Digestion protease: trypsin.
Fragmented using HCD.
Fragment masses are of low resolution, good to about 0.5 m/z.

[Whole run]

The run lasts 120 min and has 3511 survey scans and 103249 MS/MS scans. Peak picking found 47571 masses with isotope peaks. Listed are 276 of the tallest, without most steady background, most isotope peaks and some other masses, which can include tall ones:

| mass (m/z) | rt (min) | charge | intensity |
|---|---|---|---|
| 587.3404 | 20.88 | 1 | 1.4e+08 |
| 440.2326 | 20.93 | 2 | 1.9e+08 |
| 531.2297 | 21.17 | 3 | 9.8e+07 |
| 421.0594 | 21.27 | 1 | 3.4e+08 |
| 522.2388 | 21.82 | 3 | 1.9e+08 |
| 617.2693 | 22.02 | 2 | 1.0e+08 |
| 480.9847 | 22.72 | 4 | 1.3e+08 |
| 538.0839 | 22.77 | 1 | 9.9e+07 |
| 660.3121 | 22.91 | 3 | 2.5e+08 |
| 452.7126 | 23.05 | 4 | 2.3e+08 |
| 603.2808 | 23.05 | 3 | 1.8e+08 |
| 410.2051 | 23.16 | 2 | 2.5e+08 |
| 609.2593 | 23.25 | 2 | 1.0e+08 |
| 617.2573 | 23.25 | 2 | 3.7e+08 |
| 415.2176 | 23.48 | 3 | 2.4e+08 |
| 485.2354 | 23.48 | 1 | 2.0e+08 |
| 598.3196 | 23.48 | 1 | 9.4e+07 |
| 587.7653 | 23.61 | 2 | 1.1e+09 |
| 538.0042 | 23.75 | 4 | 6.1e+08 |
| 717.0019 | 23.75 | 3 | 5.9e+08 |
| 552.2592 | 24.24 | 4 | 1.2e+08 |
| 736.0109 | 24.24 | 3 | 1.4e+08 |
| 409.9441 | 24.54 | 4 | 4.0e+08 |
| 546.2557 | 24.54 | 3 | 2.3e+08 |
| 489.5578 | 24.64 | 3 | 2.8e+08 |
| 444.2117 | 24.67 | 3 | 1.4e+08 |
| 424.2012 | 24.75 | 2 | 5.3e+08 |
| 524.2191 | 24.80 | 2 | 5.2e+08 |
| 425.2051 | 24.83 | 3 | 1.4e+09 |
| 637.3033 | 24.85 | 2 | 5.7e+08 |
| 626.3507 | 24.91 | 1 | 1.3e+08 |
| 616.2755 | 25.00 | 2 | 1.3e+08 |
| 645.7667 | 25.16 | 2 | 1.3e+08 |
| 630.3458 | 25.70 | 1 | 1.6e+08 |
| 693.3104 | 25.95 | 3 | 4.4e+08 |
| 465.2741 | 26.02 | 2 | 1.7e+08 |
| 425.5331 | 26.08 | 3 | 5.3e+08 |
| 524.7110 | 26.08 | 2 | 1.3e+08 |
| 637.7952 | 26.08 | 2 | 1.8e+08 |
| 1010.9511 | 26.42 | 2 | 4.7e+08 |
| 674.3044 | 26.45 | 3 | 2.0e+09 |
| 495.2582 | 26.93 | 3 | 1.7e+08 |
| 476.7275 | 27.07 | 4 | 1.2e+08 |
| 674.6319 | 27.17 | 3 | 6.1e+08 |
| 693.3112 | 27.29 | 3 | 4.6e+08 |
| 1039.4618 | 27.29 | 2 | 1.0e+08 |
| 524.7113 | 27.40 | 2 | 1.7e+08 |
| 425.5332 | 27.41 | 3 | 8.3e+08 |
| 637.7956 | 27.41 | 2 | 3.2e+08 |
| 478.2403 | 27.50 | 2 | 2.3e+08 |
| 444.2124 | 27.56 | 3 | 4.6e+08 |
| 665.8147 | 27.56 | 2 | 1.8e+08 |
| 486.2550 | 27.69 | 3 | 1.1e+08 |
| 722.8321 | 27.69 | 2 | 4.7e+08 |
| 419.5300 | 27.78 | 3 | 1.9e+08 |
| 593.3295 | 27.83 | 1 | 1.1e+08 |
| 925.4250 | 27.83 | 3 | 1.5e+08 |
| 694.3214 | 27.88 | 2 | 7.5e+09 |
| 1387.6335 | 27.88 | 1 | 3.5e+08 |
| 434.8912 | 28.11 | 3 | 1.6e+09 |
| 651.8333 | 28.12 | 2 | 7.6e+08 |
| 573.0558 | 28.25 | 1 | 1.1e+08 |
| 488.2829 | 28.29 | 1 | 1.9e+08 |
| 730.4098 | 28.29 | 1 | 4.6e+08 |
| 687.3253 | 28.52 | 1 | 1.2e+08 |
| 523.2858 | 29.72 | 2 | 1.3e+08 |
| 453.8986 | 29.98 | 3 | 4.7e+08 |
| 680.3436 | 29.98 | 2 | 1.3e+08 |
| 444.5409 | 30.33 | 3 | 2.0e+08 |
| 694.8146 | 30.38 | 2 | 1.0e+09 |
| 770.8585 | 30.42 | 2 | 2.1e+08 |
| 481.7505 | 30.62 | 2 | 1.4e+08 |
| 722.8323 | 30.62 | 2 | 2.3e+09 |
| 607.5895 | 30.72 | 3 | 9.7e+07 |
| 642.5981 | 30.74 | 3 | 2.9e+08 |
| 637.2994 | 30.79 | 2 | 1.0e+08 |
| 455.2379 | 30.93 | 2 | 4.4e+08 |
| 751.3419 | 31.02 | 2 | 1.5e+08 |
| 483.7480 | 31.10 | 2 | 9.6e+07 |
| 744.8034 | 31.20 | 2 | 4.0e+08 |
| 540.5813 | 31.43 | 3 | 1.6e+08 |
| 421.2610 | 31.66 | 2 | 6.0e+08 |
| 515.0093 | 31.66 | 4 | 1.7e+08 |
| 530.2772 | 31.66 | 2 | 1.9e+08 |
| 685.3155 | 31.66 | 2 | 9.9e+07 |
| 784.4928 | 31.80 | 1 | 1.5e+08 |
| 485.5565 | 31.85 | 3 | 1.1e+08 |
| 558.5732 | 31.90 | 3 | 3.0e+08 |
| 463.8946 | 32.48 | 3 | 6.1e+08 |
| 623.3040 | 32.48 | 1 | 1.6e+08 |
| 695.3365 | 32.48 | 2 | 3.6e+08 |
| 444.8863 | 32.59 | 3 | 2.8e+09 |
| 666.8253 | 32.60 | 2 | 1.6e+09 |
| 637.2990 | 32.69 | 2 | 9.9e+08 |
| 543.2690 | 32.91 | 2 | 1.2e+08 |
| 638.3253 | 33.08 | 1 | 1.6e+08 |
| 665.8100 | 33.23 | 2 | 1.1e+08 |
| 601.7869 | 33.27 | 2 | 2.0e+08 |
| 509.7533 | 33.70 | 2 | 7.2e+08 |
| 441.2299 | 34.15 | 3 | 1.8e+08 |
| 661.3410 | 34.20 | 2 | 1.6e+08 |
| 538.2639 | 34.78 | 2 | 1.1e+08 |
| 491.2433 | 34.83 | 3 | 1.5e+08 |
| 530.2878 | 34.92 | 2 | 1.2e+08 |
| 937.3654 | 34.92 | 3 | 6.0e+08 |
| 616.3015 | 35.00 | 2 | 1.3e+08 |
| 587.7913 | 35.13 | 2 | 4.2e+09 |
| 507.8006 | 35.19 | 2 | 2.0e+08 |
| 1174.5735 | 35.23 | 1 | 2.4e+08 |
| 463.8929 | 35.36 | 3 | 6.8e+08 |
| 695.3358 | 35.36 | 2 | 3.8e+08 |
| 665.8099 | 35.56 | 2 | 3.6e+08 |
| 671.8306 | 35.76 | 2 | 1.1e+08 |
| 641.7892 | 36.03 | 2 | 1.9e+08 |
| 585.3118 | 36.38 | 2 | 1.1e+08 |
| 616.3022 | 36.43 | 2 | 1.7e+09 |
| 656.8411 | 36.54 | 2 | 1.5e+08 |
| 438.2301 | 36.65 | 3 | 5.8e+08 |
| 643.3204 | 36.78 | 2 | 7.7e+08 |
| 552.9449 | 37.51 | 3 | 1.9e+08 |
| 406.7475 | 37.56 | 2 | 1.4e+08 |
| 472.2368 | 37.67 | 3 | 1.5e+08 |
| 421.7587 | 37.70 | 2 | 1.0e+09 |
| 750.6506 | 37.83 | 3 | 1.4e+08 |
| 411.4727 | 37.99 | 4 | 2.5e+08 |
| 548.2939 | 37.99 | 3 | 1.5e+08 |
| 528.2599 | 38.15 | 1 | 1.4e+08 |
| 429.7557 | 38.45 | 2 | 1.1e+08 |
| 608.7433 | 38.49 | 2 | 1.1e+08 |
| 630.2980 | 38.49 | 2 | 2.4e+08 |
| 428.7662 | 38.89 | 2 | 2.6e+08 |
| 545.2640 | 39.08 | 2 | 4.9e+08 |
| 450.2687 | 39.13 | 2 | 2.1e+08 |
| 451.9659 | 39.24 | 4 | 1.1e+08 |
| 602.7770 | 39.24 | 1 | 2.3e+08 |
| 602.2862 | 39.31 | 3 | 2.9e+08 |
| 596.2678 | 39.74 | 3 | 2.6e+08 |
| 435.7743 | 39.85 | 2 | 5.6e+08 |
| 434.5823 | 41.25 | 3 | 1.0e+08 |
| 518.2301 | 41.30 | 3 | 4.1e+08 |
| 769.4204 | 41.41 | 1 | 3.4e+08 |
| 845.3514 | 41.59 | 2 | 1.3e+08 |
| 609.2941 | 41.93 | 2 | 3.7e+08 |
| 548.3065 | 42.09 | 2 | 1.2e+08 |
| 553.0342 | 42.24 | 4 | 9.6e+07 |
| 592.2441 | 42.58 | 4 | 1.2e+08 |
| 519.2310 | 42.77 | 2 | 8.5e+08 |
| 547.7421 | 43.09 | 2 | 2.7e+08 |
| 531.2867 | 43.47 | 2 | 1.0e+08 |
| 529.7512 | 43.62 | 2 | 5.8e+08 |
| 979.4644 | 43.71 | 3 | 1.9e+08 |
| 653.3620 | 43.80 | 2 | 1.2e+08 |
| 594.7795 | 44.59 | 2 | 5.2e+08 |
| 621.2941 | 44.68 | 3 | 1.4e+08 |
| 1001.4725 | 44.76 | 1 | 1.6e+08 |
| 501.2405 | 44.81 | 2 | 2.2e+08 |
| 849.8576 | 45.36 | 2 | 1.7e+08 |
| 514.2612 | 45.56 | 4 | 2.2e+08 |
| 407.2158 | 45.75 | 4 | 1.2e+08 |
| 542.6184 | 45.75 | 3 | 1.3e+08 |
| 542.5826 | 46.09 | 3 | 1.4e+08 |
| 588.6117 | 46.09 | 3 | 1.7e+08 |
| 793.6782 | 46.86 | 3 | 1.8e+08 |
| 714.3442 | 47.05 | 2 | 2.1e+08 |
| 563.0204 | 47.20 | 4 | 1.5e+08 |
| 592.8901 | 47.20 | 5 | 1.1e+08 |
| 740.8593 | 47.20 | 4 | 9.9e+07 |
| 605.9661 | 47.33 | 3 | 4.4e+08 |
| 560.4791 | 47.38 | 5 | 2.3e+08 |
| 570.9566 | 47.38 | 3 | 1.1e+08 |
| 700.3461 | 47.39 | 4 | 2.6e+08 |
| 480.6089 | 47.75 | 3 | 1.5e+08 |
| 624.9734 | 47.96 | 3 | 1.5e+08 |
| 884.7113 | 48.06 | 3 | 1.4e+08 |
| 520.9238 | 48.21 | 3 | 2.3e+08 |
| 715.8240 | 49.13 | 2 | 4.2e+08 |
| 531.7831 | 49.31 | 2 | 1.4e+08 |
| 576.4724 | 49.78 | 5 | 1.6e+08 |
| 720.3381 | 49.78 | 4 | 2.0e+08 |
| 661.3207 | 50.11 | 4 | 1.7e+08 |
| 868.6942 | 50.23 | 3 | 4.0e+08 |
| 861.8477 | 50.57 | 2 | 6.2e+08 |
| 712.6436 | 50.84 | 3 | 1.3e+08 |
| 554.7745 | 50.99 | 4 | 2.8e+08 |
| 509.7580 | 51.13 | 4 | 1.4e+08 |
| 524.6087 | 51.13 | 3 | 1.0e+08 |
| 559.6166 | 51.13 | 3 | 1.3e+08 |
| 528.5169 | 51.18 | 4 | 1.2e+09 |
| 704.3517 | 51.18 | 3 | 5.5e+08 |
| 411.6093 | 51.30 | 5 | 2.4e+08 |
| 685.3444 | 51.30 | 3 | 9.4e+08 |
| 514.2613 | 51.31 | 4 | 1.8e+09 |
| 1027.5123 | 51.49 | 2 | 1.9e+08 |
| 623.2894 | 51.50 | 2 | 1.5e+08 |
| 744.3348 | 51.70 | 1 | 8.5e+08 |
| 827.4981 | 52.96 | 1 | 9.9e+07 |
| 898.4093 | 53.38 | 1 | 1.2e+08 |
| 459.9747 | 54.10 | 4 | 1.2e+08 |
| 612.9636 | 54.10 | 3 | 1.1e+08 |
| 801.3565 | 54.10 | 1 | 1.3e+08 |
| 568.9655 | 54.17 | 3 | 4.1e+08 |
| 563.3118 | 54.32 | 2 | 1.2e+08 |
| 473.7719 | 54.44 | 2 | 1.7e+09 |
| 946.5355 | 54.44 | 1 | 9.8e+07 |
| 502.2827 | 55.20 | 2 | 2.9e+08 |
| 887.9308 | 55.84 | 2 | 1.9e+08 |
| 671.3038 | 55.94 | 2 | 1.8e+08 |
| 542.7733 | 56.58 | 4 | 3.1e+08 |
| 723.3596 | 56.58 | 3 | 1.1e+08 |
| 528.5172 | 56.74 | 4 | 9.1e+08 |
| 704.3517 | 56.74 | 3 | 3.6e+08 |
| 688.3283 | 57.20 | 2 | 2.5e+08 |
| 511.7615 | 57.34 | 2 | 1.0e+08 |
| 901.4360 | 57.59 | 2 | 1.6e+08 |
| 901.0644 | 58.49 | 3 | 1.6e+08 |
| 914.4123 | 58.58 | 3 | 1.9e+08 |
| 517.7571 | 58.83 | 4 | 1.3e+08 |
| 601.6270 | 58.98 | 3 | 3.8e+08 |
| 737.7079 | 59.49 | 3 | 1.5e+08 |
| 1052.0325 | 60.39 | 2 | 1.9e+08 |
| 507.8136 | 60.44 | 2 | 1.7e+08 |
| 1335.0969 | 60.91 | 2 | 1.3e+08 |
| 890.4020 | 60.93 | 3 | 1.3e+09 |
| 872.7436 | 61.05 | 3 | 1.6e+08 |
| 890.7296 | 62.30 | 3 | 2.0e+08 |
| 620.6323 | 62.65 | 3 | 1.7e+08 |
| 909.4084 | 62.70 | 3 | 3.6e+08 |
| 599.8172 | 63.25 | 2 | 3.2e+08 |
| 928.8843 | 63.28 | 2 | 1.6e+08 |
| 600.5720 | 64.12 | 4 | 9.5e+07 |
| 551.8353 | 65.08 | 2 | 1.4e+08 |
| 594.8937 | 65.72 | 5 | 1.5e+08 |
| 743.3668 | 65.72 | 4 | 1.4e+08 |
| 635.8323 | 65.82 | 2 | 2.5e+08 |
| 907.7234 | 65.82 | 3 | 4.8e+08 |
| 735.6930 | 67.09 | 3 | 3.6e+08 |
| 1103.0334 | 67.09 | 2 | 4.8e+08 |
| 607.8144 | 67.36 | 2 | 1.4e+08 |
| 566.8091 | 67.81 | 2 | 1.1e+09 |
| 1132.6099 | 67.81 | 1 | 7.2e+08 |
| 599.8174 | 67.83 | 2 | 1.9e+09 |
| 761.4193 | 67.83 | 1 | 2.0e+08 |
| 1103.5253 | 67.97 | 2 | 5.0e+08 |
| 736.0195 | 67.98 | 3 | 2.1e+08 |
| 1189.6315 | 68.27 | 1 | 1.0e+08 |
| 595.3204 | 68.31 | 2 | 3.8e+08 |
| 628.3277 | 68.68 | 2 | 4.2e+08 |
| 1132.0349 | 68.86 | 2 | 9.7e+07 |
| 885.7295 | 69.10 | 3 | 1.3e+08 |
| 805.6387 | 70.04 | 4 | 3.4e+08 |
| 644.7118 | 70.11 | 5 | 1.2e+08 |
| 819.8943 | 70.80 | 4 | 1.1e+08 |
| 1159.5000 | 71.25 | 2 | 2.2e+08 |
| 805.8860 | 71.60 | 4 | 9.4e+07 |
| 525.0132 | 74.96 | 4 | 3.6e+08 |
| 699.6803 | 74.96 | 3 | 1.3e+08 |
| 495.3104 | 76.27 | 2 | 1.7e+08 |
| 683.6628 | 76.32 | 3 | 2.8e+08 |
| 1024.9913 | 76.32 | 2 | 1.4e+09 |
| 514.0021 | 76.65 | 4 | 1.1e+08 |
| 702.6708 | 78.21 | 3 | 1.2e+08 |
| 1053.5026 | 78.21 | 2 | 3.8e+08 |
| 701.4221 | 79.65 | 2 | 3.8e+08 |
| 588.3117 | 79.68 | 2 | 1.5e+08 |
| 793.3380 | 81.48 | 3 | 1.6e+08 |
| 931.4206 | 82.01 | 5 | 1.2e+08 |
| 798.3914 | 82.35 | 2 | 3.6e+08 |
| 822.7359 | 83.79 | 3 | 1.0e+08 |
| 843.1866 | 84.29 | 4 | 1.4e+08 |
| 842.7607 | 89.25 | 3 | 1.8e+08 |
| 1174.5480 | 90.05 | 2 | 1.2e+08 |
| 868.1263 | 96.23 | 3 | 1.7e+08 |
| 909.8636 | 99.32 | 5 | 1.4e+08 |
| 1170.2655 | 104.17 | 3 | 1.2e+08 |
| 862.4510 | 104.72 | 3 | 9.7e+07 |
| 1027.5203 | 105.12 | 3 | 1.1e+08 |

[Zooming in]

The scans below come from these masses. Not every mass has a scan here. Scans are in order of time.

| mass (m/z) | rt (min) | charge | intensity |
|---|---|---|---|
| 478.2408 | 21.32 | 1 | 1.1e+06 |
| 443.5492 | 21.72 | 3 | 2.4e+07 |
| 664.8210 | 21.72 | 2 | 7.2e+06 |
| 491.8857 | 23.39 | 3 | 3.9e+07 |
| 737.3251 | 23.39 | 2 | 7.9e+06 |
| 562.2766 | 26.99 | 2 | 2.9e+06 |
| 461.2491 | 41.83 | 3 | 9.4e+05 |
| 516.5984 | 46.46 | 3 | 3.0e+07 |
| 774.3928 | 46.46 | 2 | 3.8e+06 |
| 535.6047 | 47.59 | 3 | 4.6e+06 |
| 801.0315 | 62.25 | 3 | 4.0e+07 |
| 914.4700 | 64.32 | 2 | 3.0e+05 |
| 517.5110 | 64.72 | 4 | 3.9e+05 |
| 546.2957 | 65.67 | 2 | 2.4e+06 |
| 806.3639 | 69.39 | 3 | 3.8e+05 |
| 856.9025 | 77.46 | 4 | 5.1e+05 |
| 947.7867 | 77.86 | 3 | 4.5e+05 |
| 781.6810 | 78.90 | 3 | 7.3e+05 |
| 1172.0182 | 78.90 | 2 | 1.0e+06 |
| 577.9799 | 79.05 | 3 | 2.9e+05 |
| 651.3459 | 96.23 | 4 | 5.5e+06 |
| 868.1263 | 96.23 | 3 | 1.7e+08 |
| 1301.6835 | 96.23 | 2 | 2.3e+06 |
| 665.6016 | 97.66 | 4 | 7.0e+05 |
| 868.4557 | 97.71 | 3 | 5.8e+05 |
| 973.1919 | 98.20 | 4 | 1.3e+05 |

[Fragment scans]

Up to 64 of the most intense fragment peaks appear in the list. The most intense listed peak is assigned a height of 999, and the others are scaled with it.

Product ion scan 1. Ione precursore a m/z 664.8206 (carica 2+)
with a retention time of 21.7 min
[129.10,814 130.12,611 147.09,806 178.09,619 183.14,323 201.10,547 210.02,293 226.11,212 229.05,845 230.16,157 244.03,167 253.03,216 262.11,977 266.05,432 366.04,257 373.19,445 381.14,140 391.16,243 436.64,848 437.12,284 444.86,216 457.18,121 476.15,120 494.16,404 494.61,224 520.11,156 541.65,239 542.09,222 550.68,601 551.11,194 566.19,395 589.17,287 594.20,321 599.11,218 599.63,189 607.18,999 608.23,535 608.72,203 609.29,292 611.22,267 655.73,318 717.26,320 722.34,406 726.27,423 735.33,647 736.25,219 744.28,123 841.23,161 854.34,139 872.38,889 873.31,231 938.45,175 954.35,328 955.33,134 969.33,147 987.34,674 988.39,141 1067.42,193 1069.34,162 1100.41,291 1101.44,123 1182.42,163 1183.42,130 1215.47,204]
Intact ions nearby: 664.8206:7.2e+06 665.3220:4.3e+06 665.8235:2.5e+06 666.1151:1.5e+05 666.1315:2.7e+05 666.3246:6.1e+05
Assignments: 147.09: y1 | 262.11: y2 | 391.16: y3 | 520.11: y4 | 607.18: y5 | 735.33: y6 | 872.38: y7 | 436.64: y7 2+ | 987.34: y8 | 494.16: y8 2+ | 1100.41: y9 | 550.68: y9 2+ | 1215.47: y10 | 608.72: y10 2+ | 229.05: b2 | 457.18: b4 | 594.20: b5 | 722.34: b6 | 938.45: b8 | 1067.42: b9 | 1182.42: b10 | 129.10: y1-H2O | 244.03: y2-H2O | 589.17: y5-H2O | 854.34: y7-H2O | 201.10: a2 | 655.73: parent-H2O 2+ | 736.25: y6 M+1 | 873.31: y7 M+1 | 988.39: y8 M+1 | 1101.44: y9 M+1 | 1183.42: b10 M+1
Peptide matches:
1. LDLDHKSEEDK 0.99

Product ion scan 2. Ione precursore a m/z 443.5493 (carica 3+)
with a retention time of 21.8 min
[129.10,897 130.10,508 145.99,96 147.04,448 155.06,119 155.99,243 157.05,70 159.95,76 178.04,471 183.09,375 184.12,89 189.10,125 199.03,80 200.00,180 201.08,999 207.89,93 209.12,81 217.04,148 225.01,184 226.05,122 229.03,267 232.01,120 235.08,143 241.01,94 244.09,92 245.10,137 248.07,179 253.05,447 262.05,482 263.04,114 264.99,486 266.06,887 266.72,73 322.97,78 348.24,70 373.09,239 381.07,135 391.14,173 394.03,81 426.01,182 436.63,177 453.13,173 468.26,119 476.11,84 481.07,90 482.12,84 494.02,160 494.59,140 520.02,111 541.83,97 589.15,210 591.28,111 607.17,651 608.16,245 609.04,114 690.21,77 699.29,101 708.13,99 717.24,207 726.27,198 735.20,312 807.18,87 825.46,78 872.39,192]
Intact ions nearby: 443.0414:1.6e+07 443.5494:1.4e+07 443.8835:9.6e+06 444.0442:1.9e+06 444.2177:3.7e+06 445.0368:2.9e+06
The same neutral mass as scan 1, in a different charge state and at about the same time. Shared peaks include that scan's y1, y2, y3, y4, y5, y6, y7 and y7 2+.
Assignments: 147.04: y1 | 262.05: y2 | 391.14: y3 | 520.02: y4 | 607.17: y5 | 735.20: y6 | 872.39: y7 | 436.63: y7 2+ | 229.03: b2 | 129.10: y1-H2O | 244.09: y2-H2O | 373.09: y3-H2O | 201.08: a2
Peptide matches:
1. LDLDHKSEEDK 0.99

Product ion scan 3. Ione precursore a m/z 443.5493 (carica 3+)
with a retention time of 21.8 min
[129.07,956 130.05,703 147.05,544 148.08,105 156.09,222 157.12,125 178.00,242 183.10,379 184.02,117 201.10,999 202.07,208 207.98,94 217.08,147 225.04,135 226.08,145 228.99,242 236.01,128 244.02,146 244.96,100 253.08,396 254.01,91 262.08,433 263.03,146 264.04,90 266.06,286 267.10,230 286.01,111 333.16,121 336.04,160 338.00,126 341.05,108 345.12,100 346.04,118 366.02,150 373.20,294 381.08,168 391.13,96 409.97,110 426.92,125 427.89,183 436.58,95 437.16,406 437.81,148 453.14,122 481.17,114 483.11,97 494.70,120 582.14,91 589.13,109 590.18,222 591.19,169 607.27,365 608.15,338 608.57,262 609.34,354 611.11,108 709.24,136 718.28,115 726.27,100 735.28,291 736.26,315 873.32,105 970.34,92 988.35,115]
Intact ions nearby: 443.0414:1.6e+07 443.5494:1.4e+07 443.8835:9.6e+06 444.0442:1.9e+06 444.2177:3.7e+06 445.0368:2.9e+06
Same precursor as scan 2 and at about the same time. Shared peaks include scan 2's b2, y1, y2, y3, y5 and y6.
Assignments: 147.05: y1 | 262.08: y2 | 391.13: y3 | 607.27: y5 | 735.28: y6 | 437.16: y7 2+ | 494.70: y8 2+ | 228.99: b2 | 129.07: y1-H2O | 590.18: y5-NH3 | 718.28: y6-NH3 | 970.34: y8-NH3 | 201.10: a2 | 437.81: parent-H2O 3+
Peptide matches:
1. LDLDHKSEEDK 0.99

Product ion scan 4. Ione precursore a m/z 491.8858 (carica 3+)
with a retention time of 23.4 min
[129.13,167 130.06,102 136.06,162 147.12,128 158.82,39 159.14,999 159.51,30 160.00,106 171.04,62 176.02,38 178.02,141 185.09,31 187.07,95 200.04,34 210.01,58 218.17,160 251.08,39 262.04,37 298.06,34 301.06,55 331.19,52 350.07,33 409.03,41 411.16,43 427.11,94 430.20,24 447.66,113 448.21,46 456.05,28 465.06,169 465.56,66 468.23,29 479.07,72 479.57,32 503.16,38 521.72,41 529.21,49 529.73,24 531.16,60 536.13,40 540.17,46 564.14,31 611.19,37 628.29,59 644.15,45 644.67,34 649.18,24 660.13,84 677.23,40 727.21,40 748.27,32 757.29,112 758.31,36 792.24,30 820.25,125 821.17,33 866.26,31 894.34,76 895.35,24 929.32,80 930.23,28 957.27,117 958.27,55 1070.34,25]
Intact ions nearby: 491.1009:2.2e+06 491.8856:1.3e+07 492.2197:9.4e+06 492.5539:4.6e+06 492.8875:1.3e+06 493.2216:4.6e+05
Assignments: 147.12: y1 | 218.17: y2 | 331.19: y3 | 468.23: y4 | 628.29: y5 | 757.29: y6 | 894.34: y7 | 447.66: y7 2+ | 529.21: y8 2+ | 644.15: y10 2+ | 187.07: b2 | 129.13: y1-H2O | 159.14: a2 | 136.06: Imm-Y | 758.31: y6 M+1 | 895.35: y7 M+1
Peptide matches:
1. SVDDYHEC(cam)HLAK 0.99

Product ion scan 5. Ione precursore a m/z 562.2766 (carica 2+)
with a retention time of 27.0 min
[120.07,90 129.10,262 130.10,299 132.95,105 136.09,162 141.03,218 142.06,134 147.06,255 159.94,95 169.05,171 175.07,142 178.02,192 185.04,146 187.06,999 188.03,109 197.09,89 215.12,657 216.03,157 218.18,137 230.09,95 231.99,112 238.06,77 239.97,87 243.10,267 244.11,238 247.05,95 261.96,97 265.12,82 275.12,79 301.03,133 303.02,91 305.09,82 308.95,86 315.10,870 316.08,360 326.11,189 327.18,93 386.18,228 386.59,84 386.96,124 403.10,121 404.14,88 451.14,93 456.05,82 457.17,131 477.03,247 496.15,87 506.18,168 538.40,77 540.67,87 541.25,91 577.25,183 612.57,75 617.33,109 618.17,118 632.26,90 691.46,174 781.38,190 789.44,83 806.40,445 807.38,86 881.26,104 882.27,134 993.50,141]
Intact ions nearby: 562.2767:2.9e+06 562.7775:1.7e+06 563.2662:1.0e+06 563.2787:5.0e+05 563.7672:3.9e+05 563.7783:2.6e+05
Assignments: 147.06: y1 | 218.18: y2 | 315.10: y3 | 386.18: y4 | 457.17: y5 | 617.33: y6 | 881.26: y8 | 243.10: b2 | 129.10: y1-H2O | 130.10: y1-NH3 | 326.11: b3-H2O | 215.12: a2 | 136.09: Imm-Y
Peptide matches:
1. LETYC(cam)AAPAK 0.99

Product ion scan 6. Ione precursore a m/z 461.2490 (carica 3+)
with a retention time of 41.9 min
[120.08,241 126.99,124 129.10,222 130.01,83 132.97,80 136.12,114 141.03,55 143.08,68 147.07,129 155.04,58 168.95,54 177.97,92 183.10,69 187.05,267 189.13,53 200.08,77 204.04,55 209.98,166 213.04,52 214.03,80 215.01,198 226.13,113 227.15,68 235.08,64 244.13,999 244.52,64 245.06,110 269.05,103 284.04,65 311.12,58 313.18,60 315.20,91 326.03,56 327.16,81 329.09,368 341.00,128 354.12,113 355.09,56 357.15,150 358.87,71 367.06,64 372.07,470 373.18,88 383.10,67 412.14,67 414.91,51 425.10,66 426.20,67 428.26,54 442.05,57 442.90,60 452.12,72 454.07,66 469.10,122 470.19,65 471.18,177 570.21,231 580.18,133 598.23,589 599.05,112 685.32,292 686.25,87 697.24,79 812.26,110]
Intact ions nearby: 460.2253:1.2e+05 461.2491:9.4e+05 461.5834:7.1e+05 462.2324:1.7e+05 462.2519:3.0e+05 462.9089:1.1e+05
Assignments: 147.07: y1 | 244.13: y2 | 357.15: y3 | 471.18: y4 | 685.32: y6 | 315.20: b3 | 372.07: b4 | 187.05: b4 2+ | 469.10: b5 | 235.08: b5 2+ | 598.23: b6 | 697.24: b7 | 812.26: b8 | 129.10: y1-H2O | 354.12: b4-H2O | 452.12: b5-NH3 | 580.18: b6-H2O | 226.13: y2-H2O or b5-H2O 2+ | 570.21: y5 or b11 2+ | 373.18: b4 M+1 | 599.05: b6 M+1 | 686.25: y6 M+1
Peptide matches:
1. KGEGPEVDVNLPK 0.99

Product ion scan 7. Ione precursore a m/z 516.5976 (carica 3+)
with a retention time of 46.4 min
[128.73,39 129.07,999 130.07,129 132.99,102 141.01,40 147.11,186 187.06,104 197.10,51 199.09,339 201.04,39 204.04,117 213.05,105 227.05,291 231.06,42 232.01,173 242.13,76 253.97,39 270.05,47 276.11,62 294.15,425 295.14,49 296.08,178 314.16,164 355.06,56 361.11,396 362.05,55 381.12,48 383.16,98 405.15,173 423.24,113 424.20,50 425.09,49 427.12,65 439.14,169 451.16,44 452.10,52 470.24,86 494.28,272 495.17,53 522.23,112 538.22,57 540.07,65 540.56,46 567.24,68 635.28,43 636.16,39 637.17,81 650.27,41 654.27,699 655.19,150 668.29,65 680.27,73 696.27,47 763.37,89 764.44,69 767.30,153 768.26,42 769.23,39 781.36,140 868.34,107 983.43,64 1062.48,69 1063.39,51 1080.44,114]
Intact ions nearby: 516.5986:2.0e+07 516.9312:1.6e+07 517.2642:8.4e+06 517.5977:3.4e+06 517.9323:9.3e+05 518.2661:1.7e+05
Assignments: 147.11: y1 | 294.15: y2 | 423.24: y3 | 494.28: y4 | 654.27: y5 | 767.30: y6 | 868.34: y7 | 983.43: y8 | 1080.44: y9 | 242.13: b2 | 680.27: b6 | 781.36: b7 | 129.07: y1-H2O | 276.11: y2-H2O | 405.15: y3-H2O | 637.17: y5-NH3 | 1062.48: y9-H2O | 451.16: b4-NH3 | 763.37: b7-H2O | 495.17: y4 M+1 | 655.19: y5 M+1 | 768.26: y6 M+1 | 1063.39: y9-H2O M+1
Peptide matches:
1. LKPEPDTLC(cam)AEFK 0.99

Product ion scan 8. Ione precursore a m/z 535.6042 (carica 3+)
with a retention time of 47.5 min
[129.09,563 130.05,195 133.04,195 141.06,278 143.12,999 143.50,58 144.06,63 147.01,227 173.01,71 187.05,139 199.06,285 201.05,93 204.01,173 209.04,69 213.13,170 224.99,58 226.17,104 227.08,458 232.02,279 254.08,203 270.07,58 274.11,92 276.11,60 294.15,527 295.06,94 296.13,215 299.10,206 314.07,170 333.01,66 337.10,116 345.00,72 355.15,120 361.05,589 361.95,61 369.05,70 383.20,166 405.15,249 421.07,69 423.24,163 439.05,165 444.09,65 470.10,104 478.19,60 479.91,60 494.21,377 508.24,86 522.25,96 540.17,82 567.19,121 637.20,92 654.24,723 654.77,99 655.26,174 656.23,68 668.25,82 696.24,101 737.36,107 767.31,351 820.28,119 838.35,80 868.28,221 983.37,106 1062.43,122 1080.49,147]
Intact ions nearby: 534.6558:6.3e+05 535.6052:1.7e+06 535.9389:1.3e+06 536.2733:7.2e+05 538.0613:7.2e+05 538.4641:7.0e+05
Against scan 7, the neutral mass is about 57.02 Da heavier. The peaks in common include scan 7's y2, y3, y4, y5, y6, y7, y8 and y9. Moved by the same mass: scan 7's b2 to 299.10, b6 to 737.36, b7 to 838.35.
Assignments: 147.01: y1 | 294.15: y2 | 423.24: y3 | 494.21: y4 | 654.24: y5 | 767.31: y6 | 868.28: y7 | 983.37: y8 | 1080.49: y9 | 299.10: b2 | 199.06: b3 2+ | 737.36: b6 | 369.05: b6 2+ | 838.35: b7 | 129.09: y1-H2O | 276.11: y2-H2O | 405.15: y3-H2O | 637.20: y5-NH3 | 1062.43: y9-H2O | 508.24: b4-NH3 | 143.12: a1
Peptide matches:
1. (cam)-LKPEPDTLC(cam)AEFK 0.60
2. LK(cam)PEPDTLC(cam)AEFK 0.10
3. something unlisted 0.30
The peaks do not settle the modification site.

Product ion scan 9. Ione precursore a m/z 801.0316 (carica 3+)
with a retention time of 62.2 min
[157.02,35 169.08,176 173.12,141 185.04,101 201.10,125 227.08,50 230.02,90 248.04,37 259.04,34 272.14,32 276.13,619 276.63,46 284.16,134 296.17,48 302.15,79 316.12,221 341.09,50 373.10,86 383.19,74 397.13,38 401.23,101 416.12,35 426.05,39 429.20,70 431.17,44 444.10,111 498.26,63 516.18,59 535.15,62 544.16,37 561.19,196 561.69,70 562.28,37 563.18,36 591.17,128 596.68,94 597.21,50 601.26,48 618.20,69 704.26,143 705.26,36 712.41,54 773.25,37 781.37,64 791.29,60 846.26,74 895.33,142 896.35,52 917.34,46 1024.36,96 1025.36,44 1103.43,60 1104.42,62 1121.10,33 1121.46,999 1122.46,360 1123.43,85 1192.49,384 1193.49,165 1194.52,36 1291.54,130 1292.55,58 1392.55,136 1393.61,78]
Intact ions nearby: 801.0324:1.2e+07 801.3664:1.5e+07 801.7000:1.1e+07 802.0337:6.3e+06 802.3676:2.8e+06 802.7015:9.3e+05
Assignments: 276.13: y2 | 535.15: y5 | 1121.46: y20 2+ | 373.10: b3 | 444.10: b4 | 591.17: b5 | 704.26: b6 | 791.29: b7 | 1104.42: b10 | 157.02: y1-H2O | 426.05: b4-H2O | 773.25: b7-H2O | 248.04: a2 | 416.12: a4
Peptide matches:
1. C(cam)DPAFLSITVAPENYM(cam)GSDTR 0.65
2. something unlisted 0.35

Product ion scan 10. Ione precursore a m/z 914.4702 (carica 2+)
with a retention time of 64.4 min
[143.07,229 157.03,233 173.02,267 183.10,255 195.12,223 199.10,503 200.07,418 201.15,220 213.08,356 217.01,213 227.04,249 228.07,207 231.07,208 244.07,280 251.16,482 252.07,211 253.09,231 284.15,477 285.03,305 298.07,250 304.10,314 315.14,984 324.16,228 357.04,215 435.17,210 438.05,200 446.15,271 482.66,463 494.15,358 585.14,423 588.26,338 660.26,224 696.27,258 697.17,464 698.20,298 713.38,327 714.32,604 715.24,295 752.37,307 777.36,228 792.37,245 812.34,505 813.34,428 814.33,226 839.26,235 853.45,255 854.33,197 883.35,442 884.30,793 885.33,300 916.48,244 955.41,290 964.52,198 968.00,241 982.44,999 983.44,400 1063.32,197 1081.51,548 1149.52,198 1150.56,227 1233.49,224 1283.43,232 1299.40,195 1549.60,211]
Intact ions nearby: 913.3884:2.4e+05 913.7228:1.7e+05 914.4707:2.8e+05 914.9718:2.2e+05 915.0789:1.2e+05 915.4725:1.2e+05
Assignments: 660.26: y6 | 251.16: b2 | 435.17: b4 | 752.37: b7 | 853.45: b8 | 982.44: b9 | 1081.51: b10 | 792.37: b15 2+ | 227.04: y2-H2O | 304.10: b3-H2O | 964.52: b9-H2O | 1150.56: b11-H2O | 983.44: b9 M+1
Peptide matches:
1. HLALSTETEVSTAQDIL 0.99

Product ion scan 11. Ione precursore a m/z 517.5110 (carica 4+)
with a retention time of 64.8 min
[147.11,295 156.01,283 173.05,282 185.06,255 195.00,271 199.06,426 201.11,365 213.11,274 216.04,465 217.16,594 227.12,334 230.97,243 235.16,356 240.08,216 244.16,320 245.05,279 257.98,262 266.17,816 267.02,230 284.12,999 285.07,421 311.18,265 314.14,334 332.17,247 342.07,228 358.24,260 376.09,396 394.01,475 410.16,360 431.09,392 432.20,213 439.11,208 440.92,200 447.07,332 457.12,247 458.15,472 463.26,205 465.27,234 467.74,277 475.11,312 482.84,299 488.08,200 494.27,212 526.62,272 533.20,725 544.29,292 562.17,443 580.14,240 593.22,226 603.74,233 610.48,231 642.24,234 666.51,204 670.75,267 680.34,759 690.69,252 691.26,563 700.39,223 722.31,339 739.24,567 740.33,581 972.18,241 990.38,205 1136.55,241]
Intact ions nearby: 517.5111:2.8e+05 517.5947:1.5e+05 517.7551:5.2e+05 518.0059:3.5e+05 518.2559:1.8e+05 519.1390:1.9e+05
Assignments: 147.11: y1 | 284.12: y2 | 431.09: y3 | 216.04: y3 2+ | 544.29: y4 | 691.26: y5 | 410.16: y6 2+ | 467.74: y7 2+ | 1136.55: y9 | 642.24: y10 2+ | 690.69: y11 2+ | 739.24: y12 2+ | 230.97: b2 | 394.01: b3 | 376.09: b3-H2O | 475.11: b4-H2O | 457.12: b8-H2O 2+
Peptide matches:
1. ETYVPPPFSDDKFIFHK 0.99

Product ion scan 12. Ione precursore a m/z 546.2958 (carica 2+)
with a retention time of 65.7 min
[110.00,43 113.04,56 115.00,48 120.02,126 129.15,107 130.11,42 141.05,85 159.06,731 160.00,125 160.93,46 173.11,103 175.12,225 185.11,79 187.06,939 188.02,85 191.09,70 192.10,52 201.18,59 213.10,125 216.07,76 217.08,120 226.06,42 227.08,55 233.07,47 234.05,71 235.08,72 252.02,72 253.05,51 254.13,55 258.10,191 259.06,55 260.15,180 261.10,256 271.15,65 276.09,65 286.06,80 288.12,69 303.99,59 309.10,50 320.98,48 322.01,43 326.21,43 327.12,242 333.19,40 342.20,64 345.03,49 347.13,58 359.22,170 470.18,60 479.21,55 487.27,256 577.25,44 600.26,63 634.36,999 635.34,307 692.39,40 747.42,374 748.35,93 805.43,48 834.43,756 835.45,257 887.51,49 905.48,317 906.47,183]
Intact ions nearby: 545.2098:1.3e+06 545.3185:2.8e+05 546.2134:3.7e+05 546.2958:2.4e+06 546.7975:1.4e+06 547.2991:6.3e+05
Assignments: 175.12: y1 | 288.12: y2 | 359.22: y3 | 487.27: y4 | 634.36: y5 | 747.42: y6 | 834.43: y7 | 905.48: y8 | 187.06: b2 | 258.10: b3 | 345.03: b4 | 271.15: y2-NH3 | 342.20: y3-NH3 | 470.18: y4-NH3 | 887.51: y8-H2O | 327.12: b4-H2O | 159.06: a2 | 577.25: a6 | 120.02: Imm-F | 635.34: y5 M+1 | 748.35: y6 M+1 | 835.45: y7 M+1 | 906.47: y8 M+1
Peptide matches:
1. DAASIFQALR 0.99

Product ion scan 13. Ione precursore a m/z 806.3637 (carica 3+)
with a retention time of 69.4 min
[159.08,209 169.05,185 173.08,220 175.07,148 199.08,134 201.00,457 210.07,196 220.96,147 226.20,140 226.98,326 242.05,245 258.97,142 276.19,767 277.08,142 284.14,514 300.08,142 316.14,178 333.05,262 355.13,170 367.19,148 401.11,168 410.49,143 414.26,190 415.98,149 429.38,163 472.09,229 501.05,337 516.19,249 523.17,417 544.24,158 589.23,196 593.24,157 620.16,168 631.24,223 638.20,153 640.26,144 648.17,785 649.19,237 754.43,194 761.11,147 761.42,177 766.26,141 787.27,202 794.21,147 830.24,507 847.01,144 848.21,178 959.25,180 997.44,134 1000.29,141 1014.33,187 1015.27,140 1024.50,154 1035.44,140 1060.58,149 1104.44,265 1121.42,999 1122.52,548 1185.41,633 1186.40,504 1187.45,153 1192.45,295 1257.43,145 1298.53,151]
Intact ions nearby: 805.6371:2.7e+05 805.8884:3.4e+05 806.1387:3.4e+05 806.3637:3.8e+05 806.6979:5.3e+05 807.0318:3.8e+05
Assignments: 175.07: y1 | 276.19: y2 | 959.25: y8 | 1185.41: y10 | 593.24: y10 2+ | 333.05: b2 | 501.05: b4 | 648.17: b5 | 848.21: b7 | 787.27: b14 2+ | 830.24: b7-H2O | 649.19: b5 M+1 | 1186.40: y10 M+1
Peptide matches:
1. (cam)-C(cam)DPAFLSITVAPENYM(ox)GSDTR 0.60
2. C(cam)D(cam)PAFLSITVAPENYM(ox)GSDTR 0.15
3. something unlisted 0.25
The peaks do not settle the modification site.

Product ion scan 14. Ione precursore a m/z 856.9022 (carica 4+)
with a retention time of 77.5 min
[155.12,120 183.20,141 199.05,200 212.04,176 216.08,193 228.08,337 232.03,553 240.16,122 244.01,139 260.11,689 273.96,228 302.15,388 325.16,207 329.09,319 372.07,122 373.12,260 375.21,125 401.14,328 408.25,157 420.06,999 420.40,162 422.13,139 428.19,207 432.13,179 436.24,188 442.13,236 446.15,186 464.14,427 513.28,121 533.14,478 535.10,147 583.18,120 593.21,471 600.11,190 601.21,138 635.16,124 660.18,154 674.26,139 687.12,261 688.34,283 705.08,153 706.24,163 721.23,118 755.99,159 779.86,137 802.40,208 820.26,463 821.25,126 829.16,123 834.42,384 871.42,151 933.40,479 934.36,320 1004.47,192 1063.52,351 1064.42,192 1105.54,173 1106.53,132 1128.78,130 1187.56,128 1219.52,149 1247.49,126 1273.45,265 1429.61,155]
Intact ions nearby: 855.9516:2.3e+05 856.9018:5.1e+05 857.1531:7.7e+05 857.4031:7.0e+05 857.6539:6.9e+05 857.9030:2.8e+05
Assignments: 464.14: y4 | 593.21: y5 | 706.24: y6 | 820.26: y7 | 1004.47: y9 | 1105.54: y10 | 1219.52: y11 | 260.11: b2 | 420.06: b3 | 533.14: b4 | 687.12: b6 | 834.42: b7 | 446.15: y4-H2O | 688.34: y6-H2O | 802.40: y7-H2O | 232.03: a2 | 933.40: y8 or b8 | 1429.61: y13 or a13 | 821.25: y7 M+1 | 1106.53: y10 M+1
Peptide matches:
1. C(cam)VC(cam)LPGFVPSDKPNYC(cam)TPLNTALNLEKDSD 0.90

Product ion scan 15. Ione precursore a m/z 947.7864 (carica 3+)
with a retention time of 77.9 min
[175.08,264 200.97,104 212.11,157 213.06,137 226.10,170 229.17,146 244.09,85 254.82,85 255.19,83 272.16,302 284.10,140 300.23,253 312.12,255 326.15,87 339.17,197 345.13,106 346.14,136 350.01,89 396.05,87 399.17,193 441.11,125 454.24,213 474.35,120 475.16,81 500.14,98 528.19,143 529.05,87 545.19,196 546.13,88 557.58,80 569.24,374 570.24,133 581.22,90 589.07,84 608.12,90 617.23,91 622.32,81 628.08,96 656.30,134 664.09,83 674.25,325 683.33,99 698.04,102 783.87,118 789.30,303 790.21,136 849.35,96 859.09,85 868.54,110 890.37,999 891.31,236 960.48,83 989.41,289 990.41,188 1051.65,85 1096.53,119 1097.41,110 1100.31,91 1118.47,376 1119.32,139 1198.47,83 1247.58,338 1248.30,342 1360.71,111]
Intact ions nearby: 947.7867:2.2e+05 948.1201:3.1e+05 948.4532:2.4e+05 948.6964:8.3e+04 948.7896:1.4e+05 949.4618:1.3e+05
Assignments: 175.08: y1 | 345.13: y3 | 474.35: y4 | 545.19: y5 | 674.25: y6 | 789.30: y7 | 890.37: y8 | 989.41: y9 | 1118.47: y10 | 1247.58: y11 | 1360.71: y12 | 300.23: b2 | 399.17: b3 | 528.19: b4 | 1096.53: b9 | 698.04: b12 2+ | 656.30: y6-H2O | 849.35: b7-NH3 | 272.16: a2 | 546.13: y5 M+1 | 790.21: y7 M+1 | 891.31: y8 M+1 | 990.41: y9 M+1 | 1119.32: y10 M+1
Peptide matches:
1. WLVEPQIDDPNSSLEEVTDEAEAVR 0.99

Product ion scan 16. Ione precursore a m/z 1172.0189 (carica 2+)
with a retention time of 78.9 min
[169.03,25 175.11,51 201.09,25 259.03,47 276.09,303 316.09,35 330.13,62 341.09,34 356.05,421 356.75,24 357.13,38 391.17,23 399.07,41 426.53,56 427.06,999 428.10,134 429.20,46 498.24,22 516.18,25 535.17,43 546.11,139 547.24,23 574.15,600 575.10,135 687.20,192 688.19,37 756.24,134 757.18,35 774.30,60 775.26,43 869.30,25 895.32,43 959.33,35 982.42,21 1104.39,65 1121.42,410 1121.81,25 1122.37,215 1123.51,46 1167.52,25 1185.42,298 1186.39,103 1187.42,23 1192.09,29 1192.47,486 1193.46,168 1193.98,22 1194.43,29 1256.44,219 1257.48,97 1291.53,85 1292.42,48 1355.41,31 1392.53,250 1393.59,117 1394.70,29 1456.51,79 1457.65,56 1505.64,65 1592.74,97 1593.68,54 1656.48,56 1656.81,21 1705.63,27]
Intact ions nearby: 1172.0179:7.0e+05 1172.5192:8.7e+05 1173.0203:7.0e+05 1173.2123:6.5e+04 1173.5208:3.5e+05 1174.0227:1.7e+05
Assignments: 175.11: y1 | 276.09: y2 | 391.17: y3 | 535.17: y5 | 959.33: y8 | 1185.42: y10 | 1256.44: y11 | 1355.41: y12 | 1456.51: y13 | 1656.81: y15 | 356.05: b3 | 427.06: b4 | 574.15: b5 | 687.20: b6 | 774.30: b7 | 1167.52: y10-H2O | 756.24: b7-H2O | 869.30: b8-H2O | 399.07: a4 | 546.11: a5 | 428.10: b4 M+1 | 575.10: b5 M+1 | 688.19: b6 M+1 | 1186.39: y10 M+1 | 1257.48: y11 M+1 | 1457.65: y13 M+1
Peptide matches:
1. C(pyrocam)DPAFLSITVAPENYM(ox)GSDTR 0.70
2. something unlisted 0.30

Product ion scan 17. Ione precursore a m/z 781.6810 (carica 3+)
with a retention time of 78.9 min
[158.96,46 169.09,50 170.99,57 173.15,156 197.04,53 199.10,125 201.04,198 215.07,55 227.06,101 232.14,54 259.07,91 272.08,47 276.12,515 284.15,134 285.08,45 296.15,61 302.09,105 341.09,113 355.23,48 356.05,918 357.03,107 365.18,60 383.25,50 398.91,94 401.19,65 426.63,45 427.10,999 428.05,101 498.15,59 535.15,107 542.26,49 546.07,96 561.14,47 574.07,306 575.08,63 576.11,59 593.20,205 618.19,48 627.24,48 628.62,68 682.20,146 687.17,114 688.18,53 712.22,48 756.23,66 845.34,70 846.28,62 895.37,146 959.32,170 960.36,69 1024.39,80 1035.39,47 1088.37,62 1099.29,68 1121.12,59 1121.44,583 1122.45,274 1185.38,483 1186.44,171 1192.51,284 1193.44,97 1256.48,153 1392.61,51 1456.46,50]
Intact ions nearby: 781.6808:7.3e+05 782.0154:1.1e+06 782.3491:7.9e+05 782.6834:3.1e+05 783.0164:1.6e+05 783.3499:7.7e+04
Assignments: 276.12: y2 | 535.15: y5 | 682.20: y6 | 845.34: y7 | 959.32: y8 | 1088.37: y9 | 1185.38: y10 | 593.20: y10 2+ | 1256.48: y11 | 1456.46: y13 | 356.05: b3 | 427.10: b4 | 574.07: b5 | 687.17: b6 | 756.23: b7-H2O | 546.07: a5 | 259.07: y2-NH3 or b2 | 357.03: b3 M+1 | 428.05: b4 M+1 | 575.08: b5 M+1 | 688.18: b6 M+1 | 1186.44: y10 M+1
Peptide matches:
1. C(pyrocam)DPAFLSITVAPENYM(ox)GSDTR 0.70
2. something unlisted 0.30

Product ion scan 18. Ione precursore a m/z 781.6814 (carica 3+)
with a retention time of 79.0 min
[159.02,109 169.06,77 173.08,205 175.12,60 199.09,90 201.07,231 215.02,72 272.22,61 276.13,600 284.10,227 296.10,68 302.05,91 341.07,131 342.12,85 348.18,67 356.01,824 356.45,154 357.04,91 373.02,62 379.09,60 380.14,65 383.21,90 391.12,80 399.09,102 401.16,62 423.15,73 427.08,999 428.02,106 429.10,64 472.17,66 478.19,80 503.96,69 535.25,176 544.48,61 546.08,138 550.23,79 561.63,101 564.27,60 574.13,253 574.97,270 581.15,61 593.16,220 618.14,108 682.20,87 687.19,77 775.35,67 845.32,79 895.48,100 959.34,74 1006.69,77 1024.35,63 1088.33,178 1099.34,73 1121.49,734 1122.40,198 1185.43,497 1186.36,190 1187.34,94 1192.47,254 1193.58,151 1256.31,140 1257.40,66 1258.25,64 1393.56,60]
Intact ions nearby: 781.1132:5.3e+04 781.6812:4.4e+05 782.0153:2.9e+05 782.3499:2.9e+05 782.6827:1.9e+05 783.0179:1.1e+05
Assignments: 175.12: y1 | 276.13: y2 | 391.12: y3 | 478.19: y4 | 535.25: y5 | 682.20: y6 | 845.32: y7 | 423.15: y7 2+ | 959.34: y8 | 1088.33: y9 | 1185.43: y10 | 593.16: y10 2+ | 356.01: b3 | 427.08: b4 | 574.13: b5 | 687.19: b6 | 399.09: a4 | 546.08: a5 | 428.02: b4 M+1 | 1186.36: y10 M+1
Peptide matches:
1. C(pyrocam)DPAFLSITVAPENYM(ox)GSDTR 0.65
2. something unlisted 0.35

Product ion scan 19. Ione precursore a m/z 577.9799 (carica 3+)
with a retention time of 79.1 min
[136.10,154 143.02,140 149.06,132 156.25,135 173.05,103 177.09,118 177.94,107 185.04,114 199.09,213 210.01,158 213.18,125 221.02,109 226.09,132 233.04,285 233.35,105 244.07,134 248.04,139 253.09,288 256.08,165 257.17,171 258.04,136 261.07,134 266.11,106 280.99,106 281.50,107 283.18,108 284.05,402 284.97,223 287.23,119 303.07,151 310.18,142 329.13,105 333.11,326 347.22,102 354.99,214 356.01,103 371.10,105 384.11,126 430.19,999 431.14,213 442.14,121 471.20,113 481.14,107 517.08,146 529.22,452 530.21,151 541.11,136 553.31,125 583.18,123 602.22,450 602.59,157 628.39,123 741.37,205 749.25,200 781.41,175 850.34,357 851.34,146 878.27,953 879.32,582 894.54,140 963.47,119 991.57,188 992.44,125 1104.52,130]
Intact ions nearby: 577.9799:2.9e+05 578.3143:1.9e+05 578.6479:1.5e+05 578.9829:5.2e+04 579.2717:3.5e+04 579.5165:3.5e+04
Assignments: 333.11: y2 | 430.19: y3 | 529.22: y4 | 628.39: y5 | 741.37: y6 | 371.10: y6 2+ | 781.41: y12 2+ | 244.07: b3 2+ | 749.25: b5 | 878.27: b6 | 1104.52: b8 | 143.02: a1 | 602.22: b4 or b9 2+ | 431.14: y3 M+1 | 530.21: y4 M+1 | 879.32: b6 M+1
Peptide matches:
1. (cam)-LRC(cam)DFEILVVPWK 0.85
2. something unlisted 0.15

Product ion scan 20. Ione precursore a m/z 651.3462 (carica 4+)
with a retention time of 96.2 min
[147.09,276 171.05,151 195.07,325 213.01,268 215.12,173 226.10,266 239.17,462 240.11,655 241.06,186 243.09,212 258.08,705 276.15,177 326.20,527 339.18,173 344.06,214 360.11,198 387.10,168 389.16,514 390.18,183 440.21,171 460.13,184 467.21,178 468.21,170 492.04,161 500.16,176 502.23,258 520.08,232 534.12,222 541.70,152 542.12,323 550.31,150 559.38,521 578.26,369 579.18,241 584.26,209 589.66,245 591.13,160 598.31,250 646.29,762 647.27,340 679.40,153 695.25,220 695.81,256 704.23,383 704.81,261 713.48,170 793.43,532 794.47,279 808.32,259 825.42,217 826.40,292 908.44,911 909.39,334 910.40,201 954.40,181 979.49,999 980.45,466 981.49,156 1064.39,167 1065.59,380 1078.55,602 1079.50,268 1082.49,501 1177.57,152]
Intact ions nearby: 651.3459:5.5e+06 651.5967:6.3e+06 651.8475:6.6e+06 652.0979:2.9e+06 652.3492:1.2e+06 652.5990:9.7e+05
Assignments: 147.09: y1 | 276.15: y2 | 389.16: y3 | 195.07: y3 2+ | 502.23: y4 | 559.38: y5 | 646.29: y6 | 793.43: y7 | 908.44: y8 | 979.49: y9 | 1078.55: y10 | 1177.57: y11 | 704.23: y13 2+ | 825.42: b7 | 1082.49: b9 | 541.70: b9 2+ | 598.31: b10 2+ | 713.48: b12 2+ | 239.17: b2-H2O | 240.11: b2-NH3 | 578.26: b5-NH3 | 679.40: b6-NH3 | 326.20: a3 | 954.40: b8 or y17 2+ | 390.18: y3 M+1 | 647.27: y6 M+1 | 794.47: y7 M+1 | 909.39: y8 M+1 | 980.45: y9 M+1 | 1079.50: y10 M+1
Peptide matches:
1. QKPQITEEQLETVVADFSGLLEK 0.99

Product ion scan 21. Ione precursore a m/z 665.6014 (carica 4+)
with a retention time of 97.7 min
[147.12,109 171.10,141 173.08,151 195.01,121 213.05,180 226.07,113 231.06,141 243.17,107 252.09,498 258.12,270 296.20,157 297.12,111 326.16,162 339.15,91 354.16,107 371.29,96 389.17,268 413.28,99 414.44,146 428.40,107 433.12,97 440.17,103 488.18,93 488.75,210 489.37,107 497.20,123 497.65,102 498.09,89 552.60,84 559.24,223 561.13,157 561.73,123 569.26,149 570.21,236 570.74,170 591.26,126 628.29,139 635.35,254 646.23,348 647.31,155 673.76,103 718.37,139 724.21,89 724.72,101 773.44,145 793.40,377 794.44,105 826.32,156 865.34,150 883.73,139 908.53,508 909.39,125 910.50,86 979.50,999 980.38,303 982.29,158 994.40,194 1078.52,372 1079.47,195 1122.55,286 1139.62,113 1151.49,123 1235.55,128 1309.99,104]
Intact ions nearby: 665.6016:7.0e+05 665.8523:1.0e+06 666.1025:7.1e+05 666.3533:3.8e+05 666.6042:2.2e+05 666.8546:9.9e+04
Compared with scan 20, this peptide measures about 57.02 Da heavier. Recurring here: scan 20's y1, y3, y5, y6, y7, y8, y9 and y10. Moved by the same mass, divided by the ion's charge: that scan's b9 to 1139.62, b9 2+ to 570.21.
Assignments: 147.12: y1 | 389.17: y3 | 252.09: y4 2+ | 559.24: y5 | 646.23: y6 | 793.40: y7 | 908.53: y8 | 979.50: y9 | 1078.52: y10 | 1139.62: b9 | 570.21: b9 2+ | 258.12: y2-H2O | 628.29: y6-H2O | 296.20: b2-H2O | 635.35: b5-NH3 | 994.40: b8-NH3 | 1235.55: b10-NH3 | 647.31: y6 M+1 | 794.44: y7 M+1 | 909.39: y8 M+1 | 980.38: y9 M+1
Peptide matches:
1. QK(cam)PQITEEQLETVVADFSGLLEK 0.50
2. (cam)-QKPQITEEQLETVVADFSGLLEK 0.20
3. something unlisted 0.30
The peaks do not settle the modification site.

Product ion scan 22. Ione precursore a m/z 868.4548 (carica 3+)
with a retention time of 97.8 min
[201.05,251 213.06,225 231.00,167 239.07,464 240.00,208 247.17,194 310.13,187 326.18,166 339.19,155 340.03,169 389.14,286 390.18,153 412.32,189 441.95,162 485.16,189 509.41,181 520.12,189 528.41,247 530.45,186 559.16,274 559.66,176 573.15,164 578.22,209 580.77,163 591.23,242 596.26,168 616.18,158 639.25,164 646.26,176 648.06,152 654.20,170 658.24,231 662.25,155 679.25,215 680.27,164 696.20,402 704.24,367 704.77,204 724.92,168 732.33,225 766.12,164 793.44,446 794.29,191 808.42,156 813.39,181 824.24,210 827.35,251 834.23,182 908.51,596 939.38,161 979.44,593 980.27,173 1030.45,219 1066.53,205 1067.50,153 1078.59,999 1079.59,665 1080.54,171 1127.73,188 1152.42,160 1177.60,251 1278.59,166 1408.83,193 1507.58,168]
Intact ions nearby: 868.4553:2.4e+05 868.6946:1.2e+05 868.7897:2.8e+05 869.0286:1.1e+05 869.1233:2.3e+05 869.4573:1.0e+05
Compared with scan 20, this peptide measures about 0.99 Da heavier. The peaks in common include scan 20's y5, y6, y7, y8, y9, y10, y11 and y13 2+.
Assignments: 389.14: y3 | 559.16: y5 | 646.26: y6 | 793.44: y7 | 908.51: y8 | 979.44: y9 | 1078.59: y10 | 1177.60: y11 | 1278.59: y12 | 704.24: y13 2+ | 596.26: b5 | 813.39: b14 2+ | 485.16: y4-NH3 | 239.07: b2-H2O | 578.22: b5-H2O | 679.25: b6-H2O | 808.42: b7-H2O | 1066.53: b9-NH3 | 326.18: a3 | 794.29: y7 M+1 | 980.27: y9 M+1 | 1067.50: b9-NH3 M+1 | 1079.59: y10 M+1
Peptide matches:
1. QKPQ(deam)ITEEQLETVVADFSGLLEK 0.65
2. QKPQITEEQ(deam)LETVVADFSGLLEK 0.15
3. Q(deam)KPQITEEQLETVVADFSGLLEK 0.10
The peaks do not settle the modification site.

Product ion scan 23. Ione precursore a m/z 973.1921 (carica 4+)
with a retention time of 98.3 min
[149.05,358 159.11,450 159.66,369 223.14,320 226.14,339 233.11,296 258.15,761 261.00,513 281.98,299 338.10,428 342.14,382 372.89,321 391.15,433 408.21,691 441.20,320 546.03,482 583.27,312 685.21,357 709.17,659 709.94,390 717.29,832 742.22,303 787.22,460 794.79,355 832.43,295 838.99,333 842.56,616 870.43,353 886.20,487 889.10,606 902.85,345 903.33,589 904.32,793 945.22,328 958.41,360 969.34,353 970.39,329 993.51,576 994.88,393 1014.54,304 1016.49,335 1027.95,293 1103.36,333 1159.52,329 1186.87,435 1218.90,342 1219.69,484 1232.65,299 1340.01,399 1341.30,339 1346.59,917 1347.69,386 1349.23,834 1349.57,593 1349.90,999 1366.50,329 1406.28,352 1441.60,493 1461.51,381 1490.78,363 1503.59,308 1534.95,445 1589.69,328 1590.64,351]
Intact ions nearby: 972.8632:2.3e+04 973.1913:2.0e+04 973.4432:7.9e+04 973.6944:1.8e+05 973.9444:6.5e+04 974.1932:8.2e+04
Assignments: 338.10: y2 | 717.29: y5 | 903.33: y6 | 1016.49: y7 | 1103.36: y8 | 1346.59: y10 | 1461.51: y11 | 1589.69: y12 | 994.88: y15 2+ | 1218.90: y18 2+ | 1349.23: y20 2+ | 1441.60: y22 2+ | 1490.78: y23 2+ | 1590.64: y25 2+ | 233.11: b2-H2O | 223.14: a2 | 159.11: Imm-W | 1347.69: y10 M+1
Peptide matches:
1. YSNEDTLSVALPYFWDHFDKDGWSLWYSEYR 0.90

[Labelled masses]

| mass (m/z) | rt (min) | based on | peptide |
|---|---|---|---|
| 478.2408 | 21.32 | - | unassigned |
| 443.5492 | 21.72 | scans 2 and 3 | LDLDHKSEEDK |
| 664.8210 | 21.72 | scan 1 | LDLDHKSEEDK |
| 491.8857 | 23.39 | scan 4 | SVDDYHEC(cam)HLAK |
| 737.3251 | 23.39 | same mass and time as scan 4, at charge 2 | SVDDYHEC(cam)HLAK |
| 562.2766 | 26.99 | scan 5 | LETYC(cam)AAPAK |
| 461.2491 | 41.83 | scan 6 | KGEGPEVDVNLPK |
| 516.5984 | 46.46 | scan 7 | LKPEPDTLC(cam)AEFK |
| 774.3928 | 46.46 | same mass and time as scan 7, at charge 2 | LKPEPDTLC(cam)AEFK |
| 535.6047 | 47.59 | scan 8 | (cam)-LKPEPDTLC(cam)AEFK (uncertain) |
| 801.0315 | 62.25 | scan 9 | C(cam)DPAFLSITVAPENYM(cam)GSDTR (uncertain) |
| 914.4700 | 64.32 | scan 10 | HLALSTETEVSTAQDIL |
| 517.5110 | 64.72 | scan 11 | ETYVPPPFSDDKFIFHK |
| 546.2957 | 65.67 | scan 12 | DAASIFQALR |
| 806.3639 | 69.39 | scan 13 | (cam)-C(cam)DPAFLSITVAPENYM(ox)GSDTR (uncertain) |
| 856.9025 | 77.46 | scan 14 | C(cam)VC(cam)LPGFVPSDKPNYC(cam)TPLNTALNLEKDSD |
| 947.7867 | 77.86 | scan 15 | WLVEPQIDDPNSSLEEVTDEAEAVR |
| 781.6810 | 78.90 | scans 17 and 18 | C(pyrocam)DPAFLSITVAPENYM(ox)GSDTR (uncertain) |
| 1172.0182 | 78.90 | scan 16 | C(pyrocam)DPAFLSITVAPENYM(ox)GSDTR (uncertain) |
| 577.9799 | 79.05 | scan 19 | (cam)-LRC(cam)DFEILVVPWK |
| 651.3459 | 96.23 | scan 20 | QKPQITEEQLETVVADFSGLLEK |
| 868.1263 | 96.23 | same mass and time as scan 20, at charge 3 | QKPQITEEQLETVVADFSGLLEK |
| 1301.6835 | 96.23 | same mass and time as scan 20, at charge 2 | QKPQITEEQLETVVADFSGLLEK |
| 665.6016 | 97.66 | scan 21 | QK(cam)PQITEEQLETVVADFSGLLEK (uncertain) |
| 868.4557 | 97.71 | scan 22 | QKPQ(deam)ITEEQLETVVADFSGLLEK (site uncertain) |
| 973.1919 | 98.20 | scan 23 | YSNEDTLSVALPYFWDHFDKDGWSLWYSEYR |